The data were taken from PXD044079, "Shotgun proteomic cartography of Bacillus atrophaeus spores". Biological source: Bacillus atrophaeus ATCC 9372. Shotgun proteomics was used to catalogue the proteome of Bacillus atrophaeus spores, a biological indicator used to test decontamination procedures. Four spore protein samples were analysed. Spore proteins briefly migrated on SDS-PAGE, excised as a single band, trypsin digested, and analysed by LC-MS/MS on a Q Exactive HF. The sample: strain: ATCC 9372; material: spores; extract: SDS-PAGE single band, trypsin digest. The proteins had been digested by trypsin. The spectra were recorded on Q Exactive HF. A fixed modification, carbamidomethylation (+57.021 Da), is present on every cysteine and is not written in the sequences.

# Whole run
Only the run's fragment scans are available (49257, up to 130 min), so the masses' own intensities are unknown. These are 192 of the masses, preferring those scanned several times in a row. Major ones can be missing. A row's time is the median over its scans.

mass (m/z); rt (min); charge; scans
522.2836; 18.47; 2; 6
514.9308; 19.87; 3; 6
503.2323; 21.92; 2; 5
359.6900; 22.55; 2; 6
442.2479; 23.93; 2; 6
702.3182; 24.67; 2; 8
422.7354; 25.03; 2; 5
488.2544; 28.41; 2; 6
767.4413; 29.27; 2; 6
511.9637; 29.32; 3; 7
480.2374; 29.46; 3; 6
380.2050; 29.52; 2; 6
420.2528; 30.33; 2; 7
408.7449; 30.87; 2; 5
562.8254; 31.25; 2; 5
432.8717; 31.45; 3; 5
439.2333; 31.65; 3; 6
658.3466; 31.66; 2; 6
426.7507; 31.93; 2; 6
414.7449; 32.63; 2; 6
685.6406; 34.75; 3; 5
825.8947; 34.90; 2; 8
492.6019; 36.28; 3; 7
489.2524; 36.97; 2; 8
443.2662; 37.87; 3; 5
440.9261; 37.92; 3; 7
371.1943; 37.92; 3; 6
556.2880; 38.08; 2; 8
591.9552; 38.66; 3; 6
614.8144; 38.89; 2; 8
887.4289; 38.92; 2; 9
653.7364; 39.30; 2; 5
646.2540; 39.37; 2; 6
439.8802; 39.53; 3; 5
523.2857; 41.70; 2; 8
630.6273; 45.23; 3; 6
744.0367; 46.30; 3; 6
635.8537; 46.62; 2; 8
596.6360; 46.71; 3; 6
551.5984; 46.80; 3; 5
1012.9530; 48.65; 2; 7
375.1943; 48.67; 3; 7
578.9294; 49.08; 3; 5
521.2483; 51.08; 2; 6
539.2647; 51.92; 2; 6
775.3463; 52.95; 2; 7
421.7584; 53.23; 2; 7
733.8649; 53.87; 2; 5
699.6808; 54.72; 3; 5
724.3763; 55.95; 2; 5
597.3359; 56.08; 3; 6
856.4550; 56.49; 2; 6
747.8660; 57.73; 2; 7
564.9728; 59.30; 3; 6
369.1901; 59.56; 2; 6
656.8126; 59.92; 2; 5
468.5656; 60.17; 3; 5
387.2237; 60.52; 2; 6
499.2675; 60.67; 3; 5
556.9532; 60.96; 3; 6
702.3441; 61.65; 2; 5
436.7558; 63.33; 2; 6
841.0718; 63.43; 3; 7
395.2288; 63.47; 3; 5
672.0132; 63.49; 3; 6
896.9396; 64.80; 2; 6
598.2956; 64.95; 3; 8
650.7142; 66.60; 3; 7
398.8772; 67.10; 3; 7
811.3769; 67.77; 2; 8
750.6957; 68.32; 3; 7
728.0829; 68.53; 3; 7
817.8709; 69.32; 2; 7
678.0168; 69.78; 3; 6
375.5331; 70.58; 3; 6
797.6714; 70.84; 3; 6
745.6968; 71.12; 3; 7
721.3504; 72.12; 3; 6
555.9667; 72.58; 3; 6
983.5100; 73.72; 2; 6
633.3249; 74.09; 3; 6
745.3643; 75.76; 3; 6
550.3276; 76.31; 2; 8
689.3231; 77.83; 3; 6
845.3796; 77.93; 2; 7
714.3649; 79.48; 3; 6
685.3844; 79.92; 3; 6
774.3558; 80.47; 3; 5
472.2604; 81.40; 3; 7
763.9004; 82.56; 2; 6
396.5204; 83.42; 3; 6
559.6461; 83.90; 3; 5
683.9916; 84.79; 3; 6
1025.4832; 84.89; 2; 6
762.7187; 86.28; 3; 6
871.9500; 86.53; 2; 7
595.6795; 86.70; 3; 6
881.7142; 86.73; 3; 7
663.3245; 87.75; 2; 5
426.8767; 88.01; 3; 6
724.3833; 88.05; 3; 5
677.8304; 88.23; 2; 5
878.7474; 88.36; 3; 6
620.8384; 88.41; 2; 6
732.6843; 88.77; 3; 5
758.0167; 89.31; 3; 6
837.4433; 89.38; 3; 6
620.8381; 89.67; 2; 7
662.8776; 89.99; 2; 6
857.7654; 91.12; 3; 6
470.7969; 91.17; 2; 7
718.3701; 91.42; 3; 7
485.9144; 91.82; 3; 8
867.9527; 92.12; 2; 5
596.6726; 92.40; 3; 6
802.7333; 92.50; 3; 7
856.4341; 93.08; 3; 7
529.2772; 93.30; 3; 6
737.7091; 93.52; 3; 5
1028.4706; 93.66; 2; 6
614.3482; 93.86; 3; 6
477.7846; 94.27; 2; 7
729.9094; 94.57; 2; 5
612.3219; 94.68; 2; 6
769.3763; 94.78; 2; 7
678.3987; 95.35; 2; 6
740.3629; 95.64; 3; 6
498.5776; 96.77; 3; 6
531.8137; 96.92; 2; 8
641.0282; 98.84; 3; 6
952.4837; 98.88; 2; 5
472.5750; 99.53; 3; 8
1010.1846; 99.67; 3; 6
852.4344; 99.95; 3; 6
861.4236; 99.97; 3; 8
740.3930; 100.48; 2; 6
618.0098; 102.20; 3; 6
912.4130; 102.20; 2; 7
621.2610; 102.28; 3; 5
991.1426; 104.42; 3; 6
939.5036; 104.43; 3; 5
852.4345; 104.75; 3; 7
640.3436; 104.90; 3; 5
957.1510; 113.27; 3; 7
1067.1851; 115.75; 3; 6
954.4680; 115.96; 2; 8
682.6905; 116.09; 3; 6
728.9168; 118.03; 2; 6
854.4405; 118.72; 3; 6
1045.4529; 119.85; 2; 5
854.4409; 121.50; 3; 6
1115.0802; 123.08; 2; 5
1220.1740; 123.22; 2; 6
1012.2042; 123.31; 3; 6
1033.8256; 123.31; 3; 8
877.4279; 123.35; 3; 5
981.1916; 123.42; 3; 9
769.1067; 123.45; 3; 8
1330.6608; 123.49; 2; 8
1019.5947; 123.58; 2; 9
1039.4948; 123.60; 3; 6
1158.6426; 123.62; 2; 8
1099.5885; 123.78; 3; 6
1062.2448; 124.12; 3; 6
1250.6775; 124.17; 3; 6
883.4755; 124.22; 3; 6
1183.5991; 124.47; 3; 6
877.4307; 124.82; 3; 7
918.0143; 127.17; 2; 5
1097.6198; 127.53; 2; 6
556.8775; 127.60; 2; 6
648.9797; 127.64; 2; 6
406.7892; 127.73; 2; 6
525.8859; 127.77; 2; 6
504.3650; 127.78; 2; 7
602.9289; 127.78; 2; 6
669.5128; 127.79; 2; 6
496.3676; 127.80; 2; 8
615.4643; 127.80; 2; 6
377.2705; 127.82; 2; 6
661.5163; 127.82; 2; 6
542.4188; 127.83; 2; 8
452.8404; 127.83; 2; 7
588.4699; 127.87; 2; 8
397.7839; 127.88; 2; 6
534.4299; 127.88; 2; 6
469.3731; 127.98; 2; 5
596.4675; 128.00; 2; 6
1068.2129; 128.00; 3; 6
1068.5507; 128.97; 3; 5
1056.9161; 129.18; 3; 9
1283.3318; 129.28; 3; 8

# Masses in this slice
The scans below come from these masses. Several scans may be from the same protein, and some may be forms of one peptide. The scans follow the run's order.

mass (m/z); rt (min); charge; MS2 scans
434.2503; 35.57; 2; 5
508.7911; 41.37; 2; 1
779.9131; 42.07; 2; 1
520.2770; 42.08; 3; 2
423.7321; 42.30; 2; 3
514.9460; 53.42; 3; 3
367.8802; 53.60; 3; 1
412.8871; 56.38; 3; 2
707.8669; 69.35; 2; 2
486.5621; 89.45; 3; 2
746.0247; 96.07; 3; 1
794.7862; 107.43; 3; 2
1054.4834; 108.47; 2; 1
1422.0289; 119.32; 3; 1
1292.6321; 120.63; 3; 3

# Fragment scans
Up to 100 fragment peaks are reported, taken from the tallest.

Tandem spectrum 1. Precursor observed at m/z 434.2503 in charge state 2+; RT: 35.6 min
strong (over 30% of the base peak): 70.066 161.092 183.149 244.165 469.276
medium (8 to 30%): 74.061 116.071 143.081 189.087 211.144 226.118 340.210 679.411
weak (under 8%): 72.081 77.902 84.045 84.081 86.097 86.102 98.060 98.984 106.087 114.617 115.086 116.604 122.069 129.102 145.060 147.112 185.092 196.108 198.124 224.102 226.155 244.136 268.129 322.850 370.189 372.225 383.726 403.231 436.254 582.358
Best hit: TSPIPQPK, probability 99%
Marked peaks: y4 = 469.276, int. PI-CO = 183.149, a2 = 161.092, y2 = 244.165, immonium P = 70.066, b2 = 189.087, int. PI = 211.144, y6++ = 340.210, int. PQ = 226.118, y6 = 679.411, a1 = 74.061, y5 = 582.358, immonium L/I = 86.097, int. PIPQ = 436.254, y2-H2O = 226.155, y1-H2O = 129.102, immonium K-NH3 = 84.081, b3-H2O = 268.129, int. SP = 185.092, y7++ = 383.726, int. PQ-CO = 198.124, y1 = 147.112, y3 = 372.225, immonium Q-NH3 = 84.045

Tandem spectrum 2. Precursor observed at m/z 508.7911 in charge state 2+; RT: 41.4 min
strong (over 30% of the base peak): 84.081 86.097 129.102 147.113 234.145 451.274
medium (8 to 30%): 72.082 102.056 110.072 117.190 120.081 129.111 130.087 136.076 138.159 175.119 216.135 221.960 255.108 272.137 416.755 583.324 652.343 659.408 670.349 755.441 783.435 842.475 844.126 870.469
Best hit: DRPTLSLSK, probability 99%
Marked peaks: immonium L/I = 86.097, y1-H2O = 129.102, y8++ = 451.274, immonium K-NH3 = 84.081, y1 = 147.113, y2 = 234.145, b7 = 783.435, a7 = 755.441, y2-H2O = 216.135, b6 = 670.349, y1-NH3 = 130.087, b6-H2O = 652.343, b8 = 870.469, b2 = 272.137, b2-NH3 = 255.108, b5 = 583.324, a8 = 842.475

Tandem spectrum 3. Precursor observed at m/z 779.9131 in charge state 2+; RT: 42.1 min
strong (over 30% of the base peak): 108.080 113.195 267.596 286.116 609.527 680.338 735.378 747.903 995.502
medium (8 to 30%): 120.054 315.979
Best hit: KAHNILM[Oxidation]PTFSQR, probability 90%
Marked peaks: y11++ = 680.338, y6 = 735.378, y8 = 995.502

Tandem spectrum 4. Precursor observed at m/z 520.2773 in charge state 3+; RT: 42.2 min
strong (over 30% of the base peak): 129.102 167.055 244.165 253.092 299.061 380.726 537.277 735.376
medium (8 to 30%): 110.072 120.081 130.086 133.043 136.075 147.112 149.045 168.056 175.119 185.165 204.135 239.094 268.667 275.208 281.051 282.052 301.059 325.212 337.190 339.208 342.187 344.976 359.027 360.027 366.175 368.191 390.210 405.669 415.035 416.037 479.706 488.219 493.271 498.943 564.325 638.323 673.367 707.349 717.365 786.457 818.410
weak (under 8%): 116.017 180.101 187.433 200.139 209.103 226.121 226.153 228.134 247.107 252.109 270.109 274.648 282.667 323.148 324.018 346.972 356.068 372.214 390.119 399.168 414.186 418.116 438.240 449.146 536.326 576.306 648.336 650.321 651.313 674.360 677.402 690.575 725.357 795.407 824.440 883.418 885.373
Best hit: KAHNILM[Oxidation]PTFSQR, probability 99%
Marked peaks: y6 = 735.376, y4 = 537.277, b6++ = 339.208, y6-H2O = 717.365, b5 = 564.325, immonium H = 110.072, y5 = 638.323, y6++ = 368.191, y1 = 175.119, immonium F = 120.081, y7-CH4SO = 818.410, y3 = 390.210, y12-NH3++ = 707.349, prec-CH4SO+++ = 498.943, b4++ = 226.121, b7 = 824.440, b5++ = 282.667, b10-H2O++ = 576.306, b6 = 677.402, b2 = 200.139, a5 = 536.326, int. AHN = 323.148

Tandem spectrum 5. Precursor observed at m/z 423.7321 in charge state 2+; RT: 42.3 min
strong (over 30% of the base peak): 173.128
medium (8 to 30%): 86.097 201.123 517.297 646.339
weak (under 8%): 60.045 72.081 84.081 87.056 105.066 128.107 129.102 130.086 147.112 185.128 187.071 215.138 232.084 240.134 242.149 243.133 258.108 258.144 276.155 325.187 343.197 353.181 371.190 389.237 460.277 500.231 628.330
Best hit: SIEGALEK, probability 99%
Marked peaks: a2 = 173.128, y6 = 646.339, immonium L/I = 86.097, b2 = 201.123, y5 = 517.297, y2 = 276.155, int. EGA = 258.108, y2-H2O = 258.144, y6-H2O = 628.330, y3 = 389.237, y1 = 147.112, int. IE = 243.133, int. IEGA = 371.190, y1-H2O = 129.102, a1 = 60.045, y1-NH3 = 130.086, int. GAL = 242.149, immonium K-NH3 = 84.081, y4 = 460.277, int. IE-CO = 215.138, int. AL = 185.128, int. EG = 187.071

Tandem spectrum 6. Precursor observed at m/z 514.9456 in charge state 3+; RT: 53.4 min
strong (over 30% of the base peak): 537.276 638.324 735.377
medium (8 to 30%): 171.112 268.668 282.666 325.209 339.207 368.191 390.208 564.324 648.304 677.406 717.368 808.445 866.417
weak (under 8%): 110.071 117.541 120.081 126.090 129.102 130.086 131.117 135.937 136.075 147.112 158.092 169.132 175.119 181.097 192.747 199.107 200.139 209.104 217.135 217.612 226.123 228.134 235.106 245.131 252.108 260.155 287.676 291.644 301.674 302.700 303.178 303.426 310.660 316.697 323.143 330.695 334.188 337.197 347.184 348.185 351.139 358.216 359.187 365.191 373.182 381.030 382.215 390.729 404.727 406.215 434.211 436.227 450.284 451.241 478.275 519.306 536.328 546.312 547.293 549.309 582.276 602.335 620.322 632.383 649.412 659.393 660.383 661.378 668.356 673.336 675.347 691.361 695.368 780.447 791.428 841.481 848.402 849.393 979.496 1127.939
Against scan 4, the neutral mass is about 16.00 Da lighter. Shared peaks include scan 4's b6, b6++, y1, y3, y4, y5, y6 and y6++. Shifted by that mass: that scan's b7 to 808.445.
Best hit: KAHNILMPTFSQR, probability 99%
Marked peaks: y6 = 735.377, y5 = 638.324, y4 = 537.276, y6++ = 368.191, b5 = 564.324, b6 = 677.406, b6++ = 339.207, y6-H2O = 717.368, y7 = 866.417, b5++ = 282.666, y3 = 390.208, b7 = 808.445, int. PT-CO = 171.112, y1 = 175.119, b5-NH3 = 547.293, immonium H = 110.071, b6-NH3 = 660.383, b4-NH3 = 434.211, int. PT = 199.107, b4 = 451.241, b7++ = 404.727, a6 = 649.412, b2 = 200.139, int. HN = 252.108, immonium F = 120.081, int. HNI = 365.191, y2 = 303.178, b3 = 337.197, b4++ = 226.123, int. HNIL = 478.275, a5 = 536.328, y8 = 979.496, int. AHNI = 436.227, b7-NH3 = 791.428, y3-NH3 = 373.182, int. ILM = 358.216, int. LM = 245.131, int. FS = 235.106, int. PT-H2O = 181.097, y1-NH3 = 158.092, int. AHN = 323.143, int. LM-CO = 217.135, a7 = 780.447, b6-H2O = 659.393, y7-H2O = 848.402, int. AH = 209.104, y7-NH3 = 849.393, b4-NH3++ = 217.612, b6-NH3++ = 330.695, y5-H2O++ = 310.660, b5-H2O = 546.312, int. NI = 228.134, y6-H2O++ = 359.187

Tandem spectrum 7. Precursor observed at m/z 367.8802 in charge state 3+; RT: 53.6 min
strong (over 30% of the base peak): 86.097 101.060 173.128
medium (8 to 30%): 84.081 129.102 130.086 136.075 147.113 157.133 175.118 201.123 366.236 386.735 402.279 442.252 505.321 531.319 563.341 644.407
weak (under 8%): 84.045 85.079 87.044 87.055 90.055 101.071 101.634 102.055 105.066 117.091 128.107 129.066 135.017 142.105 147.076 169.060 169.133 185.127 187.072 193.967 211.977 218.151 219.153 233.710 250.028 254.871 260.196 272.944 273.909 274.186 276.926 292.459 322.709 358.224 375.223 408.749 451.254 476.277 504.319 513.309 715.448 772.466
Relative to scan 5, this peptide measures about 255.17 Da heavier. Recurring here: scan 5's b2. Moved by the same mass: scan 5's y1 to 402.279 (y3 here), y2 to 531.319 (y4 here), y3 to 644.407 (y5 here), y4 to 715.448 (y6 here), y5 to 772.466 (y7 here).
Best hit: SIEGALEKVR, probability 99%
Marked peaks: immonium L/I = 86.097, a2 = 173.128, b2 = 201.123, y8-H2O++ = 442.252, y4 = 531.319, int. AL-CO = 157.133, y3 = 402.279, immonium K-NH3 = 84.081, y1 = 175.118, y7++ = 386.735, y5 = 644.407, int. GA-CO = 101.071, y6++ = 358.224, immonium E-H2O = 84.045, immonium E = 102.055, y8++ = 451.254, y6 = 715.448, y5++ = 322.709, int. AL = 185.127, y2 = 274.186, int. EG = 187.072, y7 = 772.466, int. EG-H2O = 169.060, int. GA = 129.066, y4-H2O = 513.309

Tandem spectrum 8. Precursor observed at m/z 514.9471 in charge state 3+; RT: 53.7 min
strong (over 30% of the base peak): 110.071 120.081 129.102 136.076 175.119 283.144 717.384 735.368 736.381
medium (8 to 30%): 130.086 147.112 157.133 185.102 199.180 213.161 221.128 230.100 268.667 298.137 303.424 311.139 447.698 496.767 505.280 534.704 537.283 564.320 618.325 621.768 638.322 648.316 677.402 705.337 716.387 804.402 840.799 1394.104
Same precursor as scan 6 and at about the same time. Shared peaks include that scan's b5, b6, y1, y4, y5 and y6.
Best hit: KAHNILMPTFSQR, probability 99%
Marked peaks: y6 = 735.368, immonium F = 120.081, y1 = 175.119, immonium H = 110.071, y4 = 537.283, y5 = 638.322, b6 = 677.402, b5 = 564.320

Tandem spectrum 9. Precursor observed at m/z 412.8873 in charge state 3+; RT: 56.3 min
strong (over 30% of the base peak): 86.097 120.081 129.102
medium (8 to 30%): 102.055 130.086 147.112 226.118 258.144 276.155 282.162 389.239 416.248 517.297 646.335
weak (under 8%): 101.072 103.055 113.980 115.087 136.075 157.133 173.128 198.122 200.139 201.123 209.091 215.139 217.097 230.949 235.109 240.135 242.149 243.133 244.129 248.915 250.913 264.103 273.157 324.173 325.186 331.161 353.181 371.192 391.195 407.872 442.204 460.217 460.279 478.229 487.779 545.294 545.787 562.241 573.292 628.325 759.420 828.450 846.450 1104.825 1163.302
Compared with scan 5, this peptide measures about 390.19 Da heavier. Shared peaks include scan 5's y1, y2, y3, y4, y5 and y6.
Best hit: FDKSIEGALEK, probability 99%
Marked peaks: immonium F = 120.081, immonium L/I = 86.097, y1-H2O = 129.102, y5 = 517.297, y1 = 147.112, y2-H2O = 258.144, immonium E = 102.055, y2 = 276.155, y3 = 389.239, y6 = 646.335, y1-NH3 = 130.086, y8 = 846.450, b4 = 478.229, int. GAL = 242.149, y6-H2O = 628.325, int. DK = 244.129, b4-H2O = 460.217, int. IE = 243.133, y10++ = 545.294, int. SI-CO = 173.128, y4 = 460.279, int. IE-CO = 215.139, y9++ = 487.779, int. DKS = 331.161, b3 = 391.195, b5-H2O = 573.292, y8-H2O = 828.450, int. IEGA = 371.192, y7 = 759.420, a2 = 235.109, int. SI = 201.123

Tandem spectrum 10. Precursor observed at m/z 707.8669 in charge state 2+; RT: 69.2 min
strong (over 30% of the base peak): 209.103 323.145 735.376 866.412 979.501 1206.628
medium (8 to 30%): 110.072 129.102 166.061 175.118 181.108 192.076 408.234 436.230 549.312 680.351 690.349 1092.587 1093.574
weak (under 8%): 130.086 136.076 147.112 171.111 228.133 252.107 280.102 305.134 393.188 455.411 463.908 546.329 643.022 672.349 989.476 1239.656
Compared with scan 6, the neutral mass is about 128.10 Da lighter. Recurring here: that scan's y1, y6, y7 and y8. Shifted by that mass: that scan's b3 to 209.103 (b2 here), b4 to 323.145 (b3 here), b5 to 436.230 (b4 here), b6 to 549.312 (b5 here), b7 to 680.351 (b6 here).
Best hit: AHNILMPTFSQR, probability 99%
Marked peaks: b2 = 209.103, y6 = 735.376, y8 = 979.501, y10 = 1206.628, b3 = 323.145, y7 = 866.412, y9 = 1092.587, b4 = 436.230, a2 = 181.108, b5 = 549.312, immonium H = 110.072, y1 = 175.118, a4 = 408.234, b6 = 680.351, y11++ = 672.349, b3-H2O = 305.134, int. HN = 252.107, int. NI = 228.133

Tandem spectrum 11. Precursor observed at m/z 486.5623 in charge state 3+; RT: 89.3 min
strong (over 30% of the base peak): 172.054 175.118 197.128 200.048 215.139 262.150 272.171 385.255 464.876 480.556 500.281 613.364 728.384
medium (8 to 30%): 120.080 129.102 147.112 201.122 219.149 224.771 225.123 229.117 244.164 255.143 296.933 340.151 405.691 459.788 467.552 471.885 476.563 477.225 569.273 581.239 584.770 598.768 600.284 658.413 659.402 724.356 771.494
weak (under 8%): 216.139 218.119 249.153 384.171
Best hit: not identified

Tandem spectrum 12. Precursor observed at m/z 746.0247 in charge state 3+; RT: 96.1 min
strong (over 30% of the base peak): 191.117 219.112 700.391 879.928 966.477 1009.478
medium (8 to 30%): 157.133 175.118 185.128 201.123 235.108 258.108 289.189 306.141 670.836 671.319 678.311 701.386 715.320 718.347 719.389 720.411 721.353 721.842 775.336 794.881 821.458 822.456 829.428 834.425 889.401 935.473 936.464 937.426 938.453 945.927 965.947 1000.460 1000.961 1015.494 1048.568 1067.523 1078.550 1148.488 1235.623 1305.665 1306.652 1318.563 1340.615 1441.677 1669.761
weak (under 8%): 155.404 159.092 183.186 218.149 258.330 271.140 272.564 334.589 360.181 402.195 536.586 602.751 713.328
Best hit: AFSGDGLFTSWTHEPNWRK, probability 99%
Marked peaks: a2 = 191.117, y17++ = 1009.478, y5 = 700.391, y7 = 966.477, b2 = 219.112, y14++ = 879.928, y12++ = 794.881, y16++ = 965.947, y8 = 1067.523, y17-NH3++ = 1000.961, y6 = 829.428, y11 = 1441.677, y11++ = 721.353, int. FS = 235.108, y17-H2O++ = 1000.460, y10 = 1340.615, y10++ = 670.836, b3 = 306.141, y9-H2O = 1235.623, immonium W = 159.092

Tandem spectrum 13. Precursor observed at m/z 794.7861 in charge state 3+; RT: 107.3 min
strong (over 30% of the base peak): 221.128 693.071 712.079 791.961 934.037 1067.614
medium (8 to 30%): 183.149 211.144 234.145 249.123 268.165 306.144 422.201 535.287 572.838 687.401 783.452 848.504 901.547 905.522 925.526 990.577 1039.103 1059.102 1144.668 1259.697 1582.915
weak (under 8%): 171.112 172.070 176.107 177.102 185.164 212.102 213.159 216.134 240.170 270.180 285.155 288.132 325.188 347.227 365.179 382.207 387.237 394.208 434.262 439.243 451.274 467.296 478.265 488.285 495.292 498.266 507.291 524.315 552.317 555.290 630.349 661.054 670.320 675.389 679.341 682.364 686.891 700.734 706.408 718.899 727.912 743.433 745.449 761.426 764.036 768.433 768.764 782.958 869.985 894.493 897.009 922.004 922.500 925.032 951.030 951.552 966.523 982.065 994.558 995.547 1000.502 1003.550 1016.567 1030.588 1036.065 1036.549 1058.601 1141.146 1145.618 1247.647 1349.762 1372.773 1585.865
Best hit: TFGPLGNLPLIDKDRPTLSLSK, probability 99%
Marked peaks: y14++ = 791.961, y17++ = 934.037, a2 = 221.128, y20++ = 1067.614, y19+++ = 693.071, y20+++ = 712.079, y18++ = 990.577, y14 = 1582.915, y16++ = 905.522, y15++ = 848.504, y19++ = 1039.103, b2 = 249.123, int. PL-CO = 183.149, y20-NH3++ = 1059.102, b3 = 306.144, y2 = 234.145, y17-NH3++ = 925.526, int. GPL = 268.165, y11 = 1259.697, int. PL = 211.144, y8 = 901.547, y10 = 1144.668, y14-NH3++ = 783.452, y10++ = 572.838, y4 = 434.262, y17-H2O++ = 925.032, int. PLGN = 382.207, y9 = 1016.567, y20-H2O++ = 1058.601, y14-H2O++ = 782.958, int. PLGNL = 495.292, y8++ = 451.274, y7 = 745.449, int. NLP = 325.188, y12 = 1372.773, y12++ = 686.891, int. LGN = 285.155, b5-H2O = 498.266, b13-NH3 = 1349.762, b6-H2O = 555.290, b18-NH3++ = 966.523, y3 = 347.227, y18-NH3++ = 982.065, b7-NH3 = 670.320, y2-H2O = 216.134, y16-NH3++ = 897.009, int. GN = 172.070, int. LG = 171.112, y19-NH3++ = 1030.588, y11++ = 630.349, y21++ = 1141.146, y13++ = 743.433, b3-H2O = 288.132

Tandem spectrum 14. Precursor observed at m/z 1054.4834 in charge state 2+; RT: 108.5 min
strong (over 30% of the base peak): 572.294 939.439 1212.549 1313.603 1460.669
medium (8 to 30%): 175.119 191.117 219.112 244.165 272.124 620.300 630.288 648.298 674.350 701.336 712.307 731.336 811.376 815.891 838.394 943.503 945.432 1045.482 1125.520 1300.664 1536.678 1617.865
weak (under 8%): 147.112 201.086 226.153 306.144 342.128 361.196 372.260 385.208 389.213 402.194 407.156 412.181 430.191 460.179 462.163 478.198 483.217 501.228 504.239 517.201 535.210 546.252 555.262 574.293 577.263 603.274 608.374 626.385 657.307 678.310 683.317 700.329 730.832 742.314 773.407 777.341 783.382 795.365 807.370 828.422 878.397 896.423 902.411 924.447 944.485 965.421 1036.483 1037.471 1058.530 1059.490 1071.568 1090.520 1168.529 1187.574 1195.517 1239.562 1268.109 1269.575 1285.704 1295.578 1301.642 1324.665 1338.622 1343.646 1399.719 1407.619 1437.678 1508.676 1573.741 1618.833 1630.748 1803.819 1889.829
Compared with scan 12, the neutral mass is about 128.10 Da lighter. The peaks in common include scan 12's b2 and b3. Moved by the same mass: scan 12's y5 to 572.294 (y4 here), y6 to 701.336 (y5 here), y7 to 838.394 (y6 here), y8 to 939.439 (y7 here), y11 to 1313.603 (y10 here).
Best hit: AFSGDGLFTSWTHEPNWR, probability 99%
Marked peaks: y4 = 572.294, y11 = 1460.669, y10 = 1313.603, y9 = 1212.549, y7 = 939.439, y5 = 701.336, y6 = 838.394, y8 = 1125.520, b14 = 1536.678, y13++ = 815.891, y16++ = 945.432, y1 = 175.119, a2 = 191.117, b7-H2O = 630.288, b7 = 648.298, a7 = 620.300, prec-H2O++ = 1045.482, b2 = 219.112, y11++ 13C = 731.336, y13 = 1630.748, y12 = 1573.741, y11++ = 730.832, b13 = 1407.619, y5-H2O = 683.317, y4-NH3 = 555.262, b8 = 795.365, y10++ = 657.307, y16 = 1889.829, a14 = 1508.676, b5-H2O = 460.179, b6 = 535.210, int. FSGD = 407.156, y10-H2O = 1295.578, b6-H2O = 517.201, b5 = 478.198, y13-NH3++ = 807.370, y9-NH3 = 1195.517, y2 = 361.196, b10-H2O = 965.421, b3 = 306.144, b9 = 896.423, b9-H2O = 878.397

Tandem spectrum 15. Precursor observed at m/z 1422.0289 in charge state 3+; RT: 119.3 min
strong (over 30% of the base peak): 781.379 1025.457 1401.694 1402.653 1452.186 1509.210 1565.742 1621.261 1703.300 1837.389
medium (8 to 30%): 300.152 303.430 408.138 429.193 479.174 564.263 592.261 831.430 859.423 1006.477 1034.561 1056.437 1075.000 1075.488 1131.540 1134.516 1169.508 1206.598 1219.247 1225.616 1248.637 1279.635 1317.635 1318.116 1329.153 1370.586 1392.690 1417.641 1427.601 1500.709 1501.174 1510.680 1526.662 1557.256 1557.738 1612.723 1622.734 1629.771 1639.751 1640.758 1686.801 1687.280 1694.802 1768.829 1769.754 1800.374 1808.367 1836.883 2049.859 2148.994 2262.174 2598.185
Best hit: LADEYGPIFQLNTPAGTTIIVSGHELVEEICDESRFDK, probability 99%
Marked peaks: y25++ = 1401.694, y33++ 13C = 1837.389, y30++ = 1703.300, y27++ = 1509.210, y28++ = 1565.742, y17++ = 1025.457, y29-NH3++ = 1621.261, y6 = 781.379, y26++ = 1452.186, y29++ = 1629.771, y33++ = 1836.883, y30-NH3++ = 1694.802, y28-NH3++ = 1557.256, y8 = 1056.437, y11 = 1427.601, y32++ = 1808.367, y18++ = 1075.000, b8 = 859.423, y13-NH3 = 1622.734, y19++ = 1131.540, int. DEY = 408.138, y13 13C = 1640.758, y27-NH3++ = 1500.709, b9 = 1006.477, a5 = 564.263, y12 = 1526.662, b5 = 592.261, y18 = 2148.994, y23++ = 1317.635, y14 = 1768.829, y13 = 1639.751, b3 = 300.152, y9 = 1169.508, b24++ = 1248.637, int. ADEY = 479.174, y25-H2O++ = 1392.690, b4 = 429.193

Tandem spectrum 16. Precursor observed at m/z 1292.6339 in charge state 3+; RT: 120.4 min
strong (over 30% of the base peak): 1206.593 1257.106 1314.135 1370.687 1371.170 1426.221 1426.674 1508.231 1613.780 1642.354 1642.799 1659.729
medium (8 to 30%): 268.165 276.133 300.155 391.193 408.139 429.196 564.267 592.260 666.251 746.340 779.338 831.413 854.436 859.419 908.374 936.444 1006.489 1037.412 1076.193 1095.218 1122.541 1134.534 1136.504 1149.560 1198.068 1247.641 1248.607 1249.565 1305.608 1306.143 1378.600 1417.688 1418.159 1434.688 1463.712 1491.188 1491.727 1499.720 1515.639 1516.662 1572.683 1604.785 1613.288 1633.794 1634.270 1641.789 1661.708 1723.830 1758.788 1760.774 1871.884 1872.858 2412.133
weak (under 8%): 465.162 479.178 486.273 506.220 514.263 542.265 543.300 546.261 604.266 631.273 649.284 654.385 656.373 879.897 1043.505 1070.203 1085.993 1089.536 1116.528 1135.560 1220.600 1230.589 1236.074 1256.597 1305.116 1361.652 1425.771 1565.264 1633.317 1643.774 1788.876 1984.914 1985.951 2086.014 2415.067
Best hit: LADEYGPIFQLNTPAGTTIIVSGHELVEEICDESR with an M+2 precursor, probability 99%
Marked peaks: y22++ = 1206.593, y14 = 1659.729, y25++ = 1370.687, y24++ = 1314.135, b15-NH3 = 1613.780, y27++ = 1508.231, y23++ = 1257.106, y15 = 1758.788, y30++ = 1641.789, y10 = 1249.565, y8 = 1037.412, y16 = 1871.884, y13 = 1572.683, b8 = 859.419, y22 = 2412.133, y3 = 391.193, y5 = 666.251, y9 = 1136.504, y26++ = 1434.688, y7 = 908.374, y11 = 1378.600, b9 = 1006.489, y20++ = 1122.541, b3 = 300.155, y29++ = 1613.288, b5 = 592.260, b4 = 429.196, y24-NH3++ = 1305.608, y29-NH3++ = 1604.785, b10 = 1134.534, a5 = 564.267, y6 = 779.338, y22-NH3++ = 1198.068, y16++ = 936.444, int. DEY = 408.139, int. GPI = 268.165, b7 = 746.340, y23-NH3++ = 1248.607, y27-NH3++ = 1499.720, int. FQ = 276.133, y21-NH3++ = 1149.560, b11 = 1247.641, b10-H2O = 1116.528, y30-NH3++ = 1633.317, b6-H2O = 631.273, b19-NH3 = 1985.951, y18 = 2086.014, y15++ = 879.897, b12 = 1361.652, y24-H2O++ = 1305.116, b6 = 649.284, y4 = 506.220, int. ADEY = 479.178, b11-NH3 = 1230.589, b17 = 1788.876, int. PIFQ = 486.273, int. DEYG = 465.162, y18++ = 1043.505

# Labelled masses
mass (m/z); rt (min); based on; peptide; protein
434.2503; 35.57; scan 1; TSPIPQPK; Bifunctional cytochrome P450/NADPH--P450 reductase (A0ABN3Z921)
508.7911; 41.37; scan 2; DRPTLSLSK; Bifunctional cytochrome P450/NADPH--P450 reductase (A0ABN3Z921)
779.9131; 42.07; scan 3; KAHNILM[Oxidation]PTFSQR; Bifunctional cytochrome P450/NADPH--P450 reductase (A0ABN3Z921)
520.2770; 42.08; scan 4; KAHNILM[Oxidation]PTFSQR; Bifunctional cytochrome P450/NADPH--P450 reductase (A0ABN3Z921)
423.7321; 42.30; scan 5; SIEGALEK; Bifunctional cytochrome P450/NADPH--P450 reductase (A0ABN3Z921)
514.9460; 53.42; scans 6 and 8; KAHNILMPTFSQR; Bifunctional cytochrome P450/NADPH--P450 reductase (A0ABN3Z921)
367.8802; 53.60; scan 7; SIEGALEKVR; Bifunctional cytochrome P450/NADPH--P450 reductase (A0ABN3Z921)
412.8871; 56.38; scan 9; FDKSIEGALEK; Bifunctional cytochrome P450/NADPH--P450 reductase (A0ABN3Z921)
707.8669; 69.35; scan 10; AHNILMPTFSQR; Bifunctional cytochrome P450/NADPH--P450 reductase (A0ABN3Z921)
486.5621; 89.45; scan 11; unknown; -
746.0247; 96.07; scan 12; AFSGDGLFTSWTHEPNWRK; Bifunctional cytochrome P450/NADPH--P450 reductase (A0ABN3Z921)
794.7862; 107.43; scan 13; TFGPLGNLPLIDKDRPTLSLSK; Bifunctional cytochrome P450/NADPH--P450 reductase (A0ABN3Z921)
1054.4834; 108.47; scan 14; AFSGDGLFTSWTHEPNWR; Bifunctional cytochrome P450/NADPH--P450 reductase (A0ABN3Z921)
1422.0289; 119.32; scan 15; LADEYGPIFQLNTPAGTTIIVSGHELVEEICDESRFDK; Bifunctional cytochrome P450/NADPH--P450 reductase (A0ABN3Z921)
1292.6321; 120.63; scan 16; LADEYGPIFQLNTPAGTTIIVSGHELVEEICDESR with an M+2 precursor; Bifunctional cytochrome P450/NADPH--P450 reductase (A0ABN3Z921)

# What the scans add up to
- Scans 1, 2, 3, 4, 5, 6, 7, 8, 9, 10, 12, 13, 14, 15 and 16: 12 peptides of Bifunctional cytochrome P450/NADPH--P450 reductase (BATR1942_01195, A0ABN3Z921). These scans cover residues 4-112 of its 1061 residues.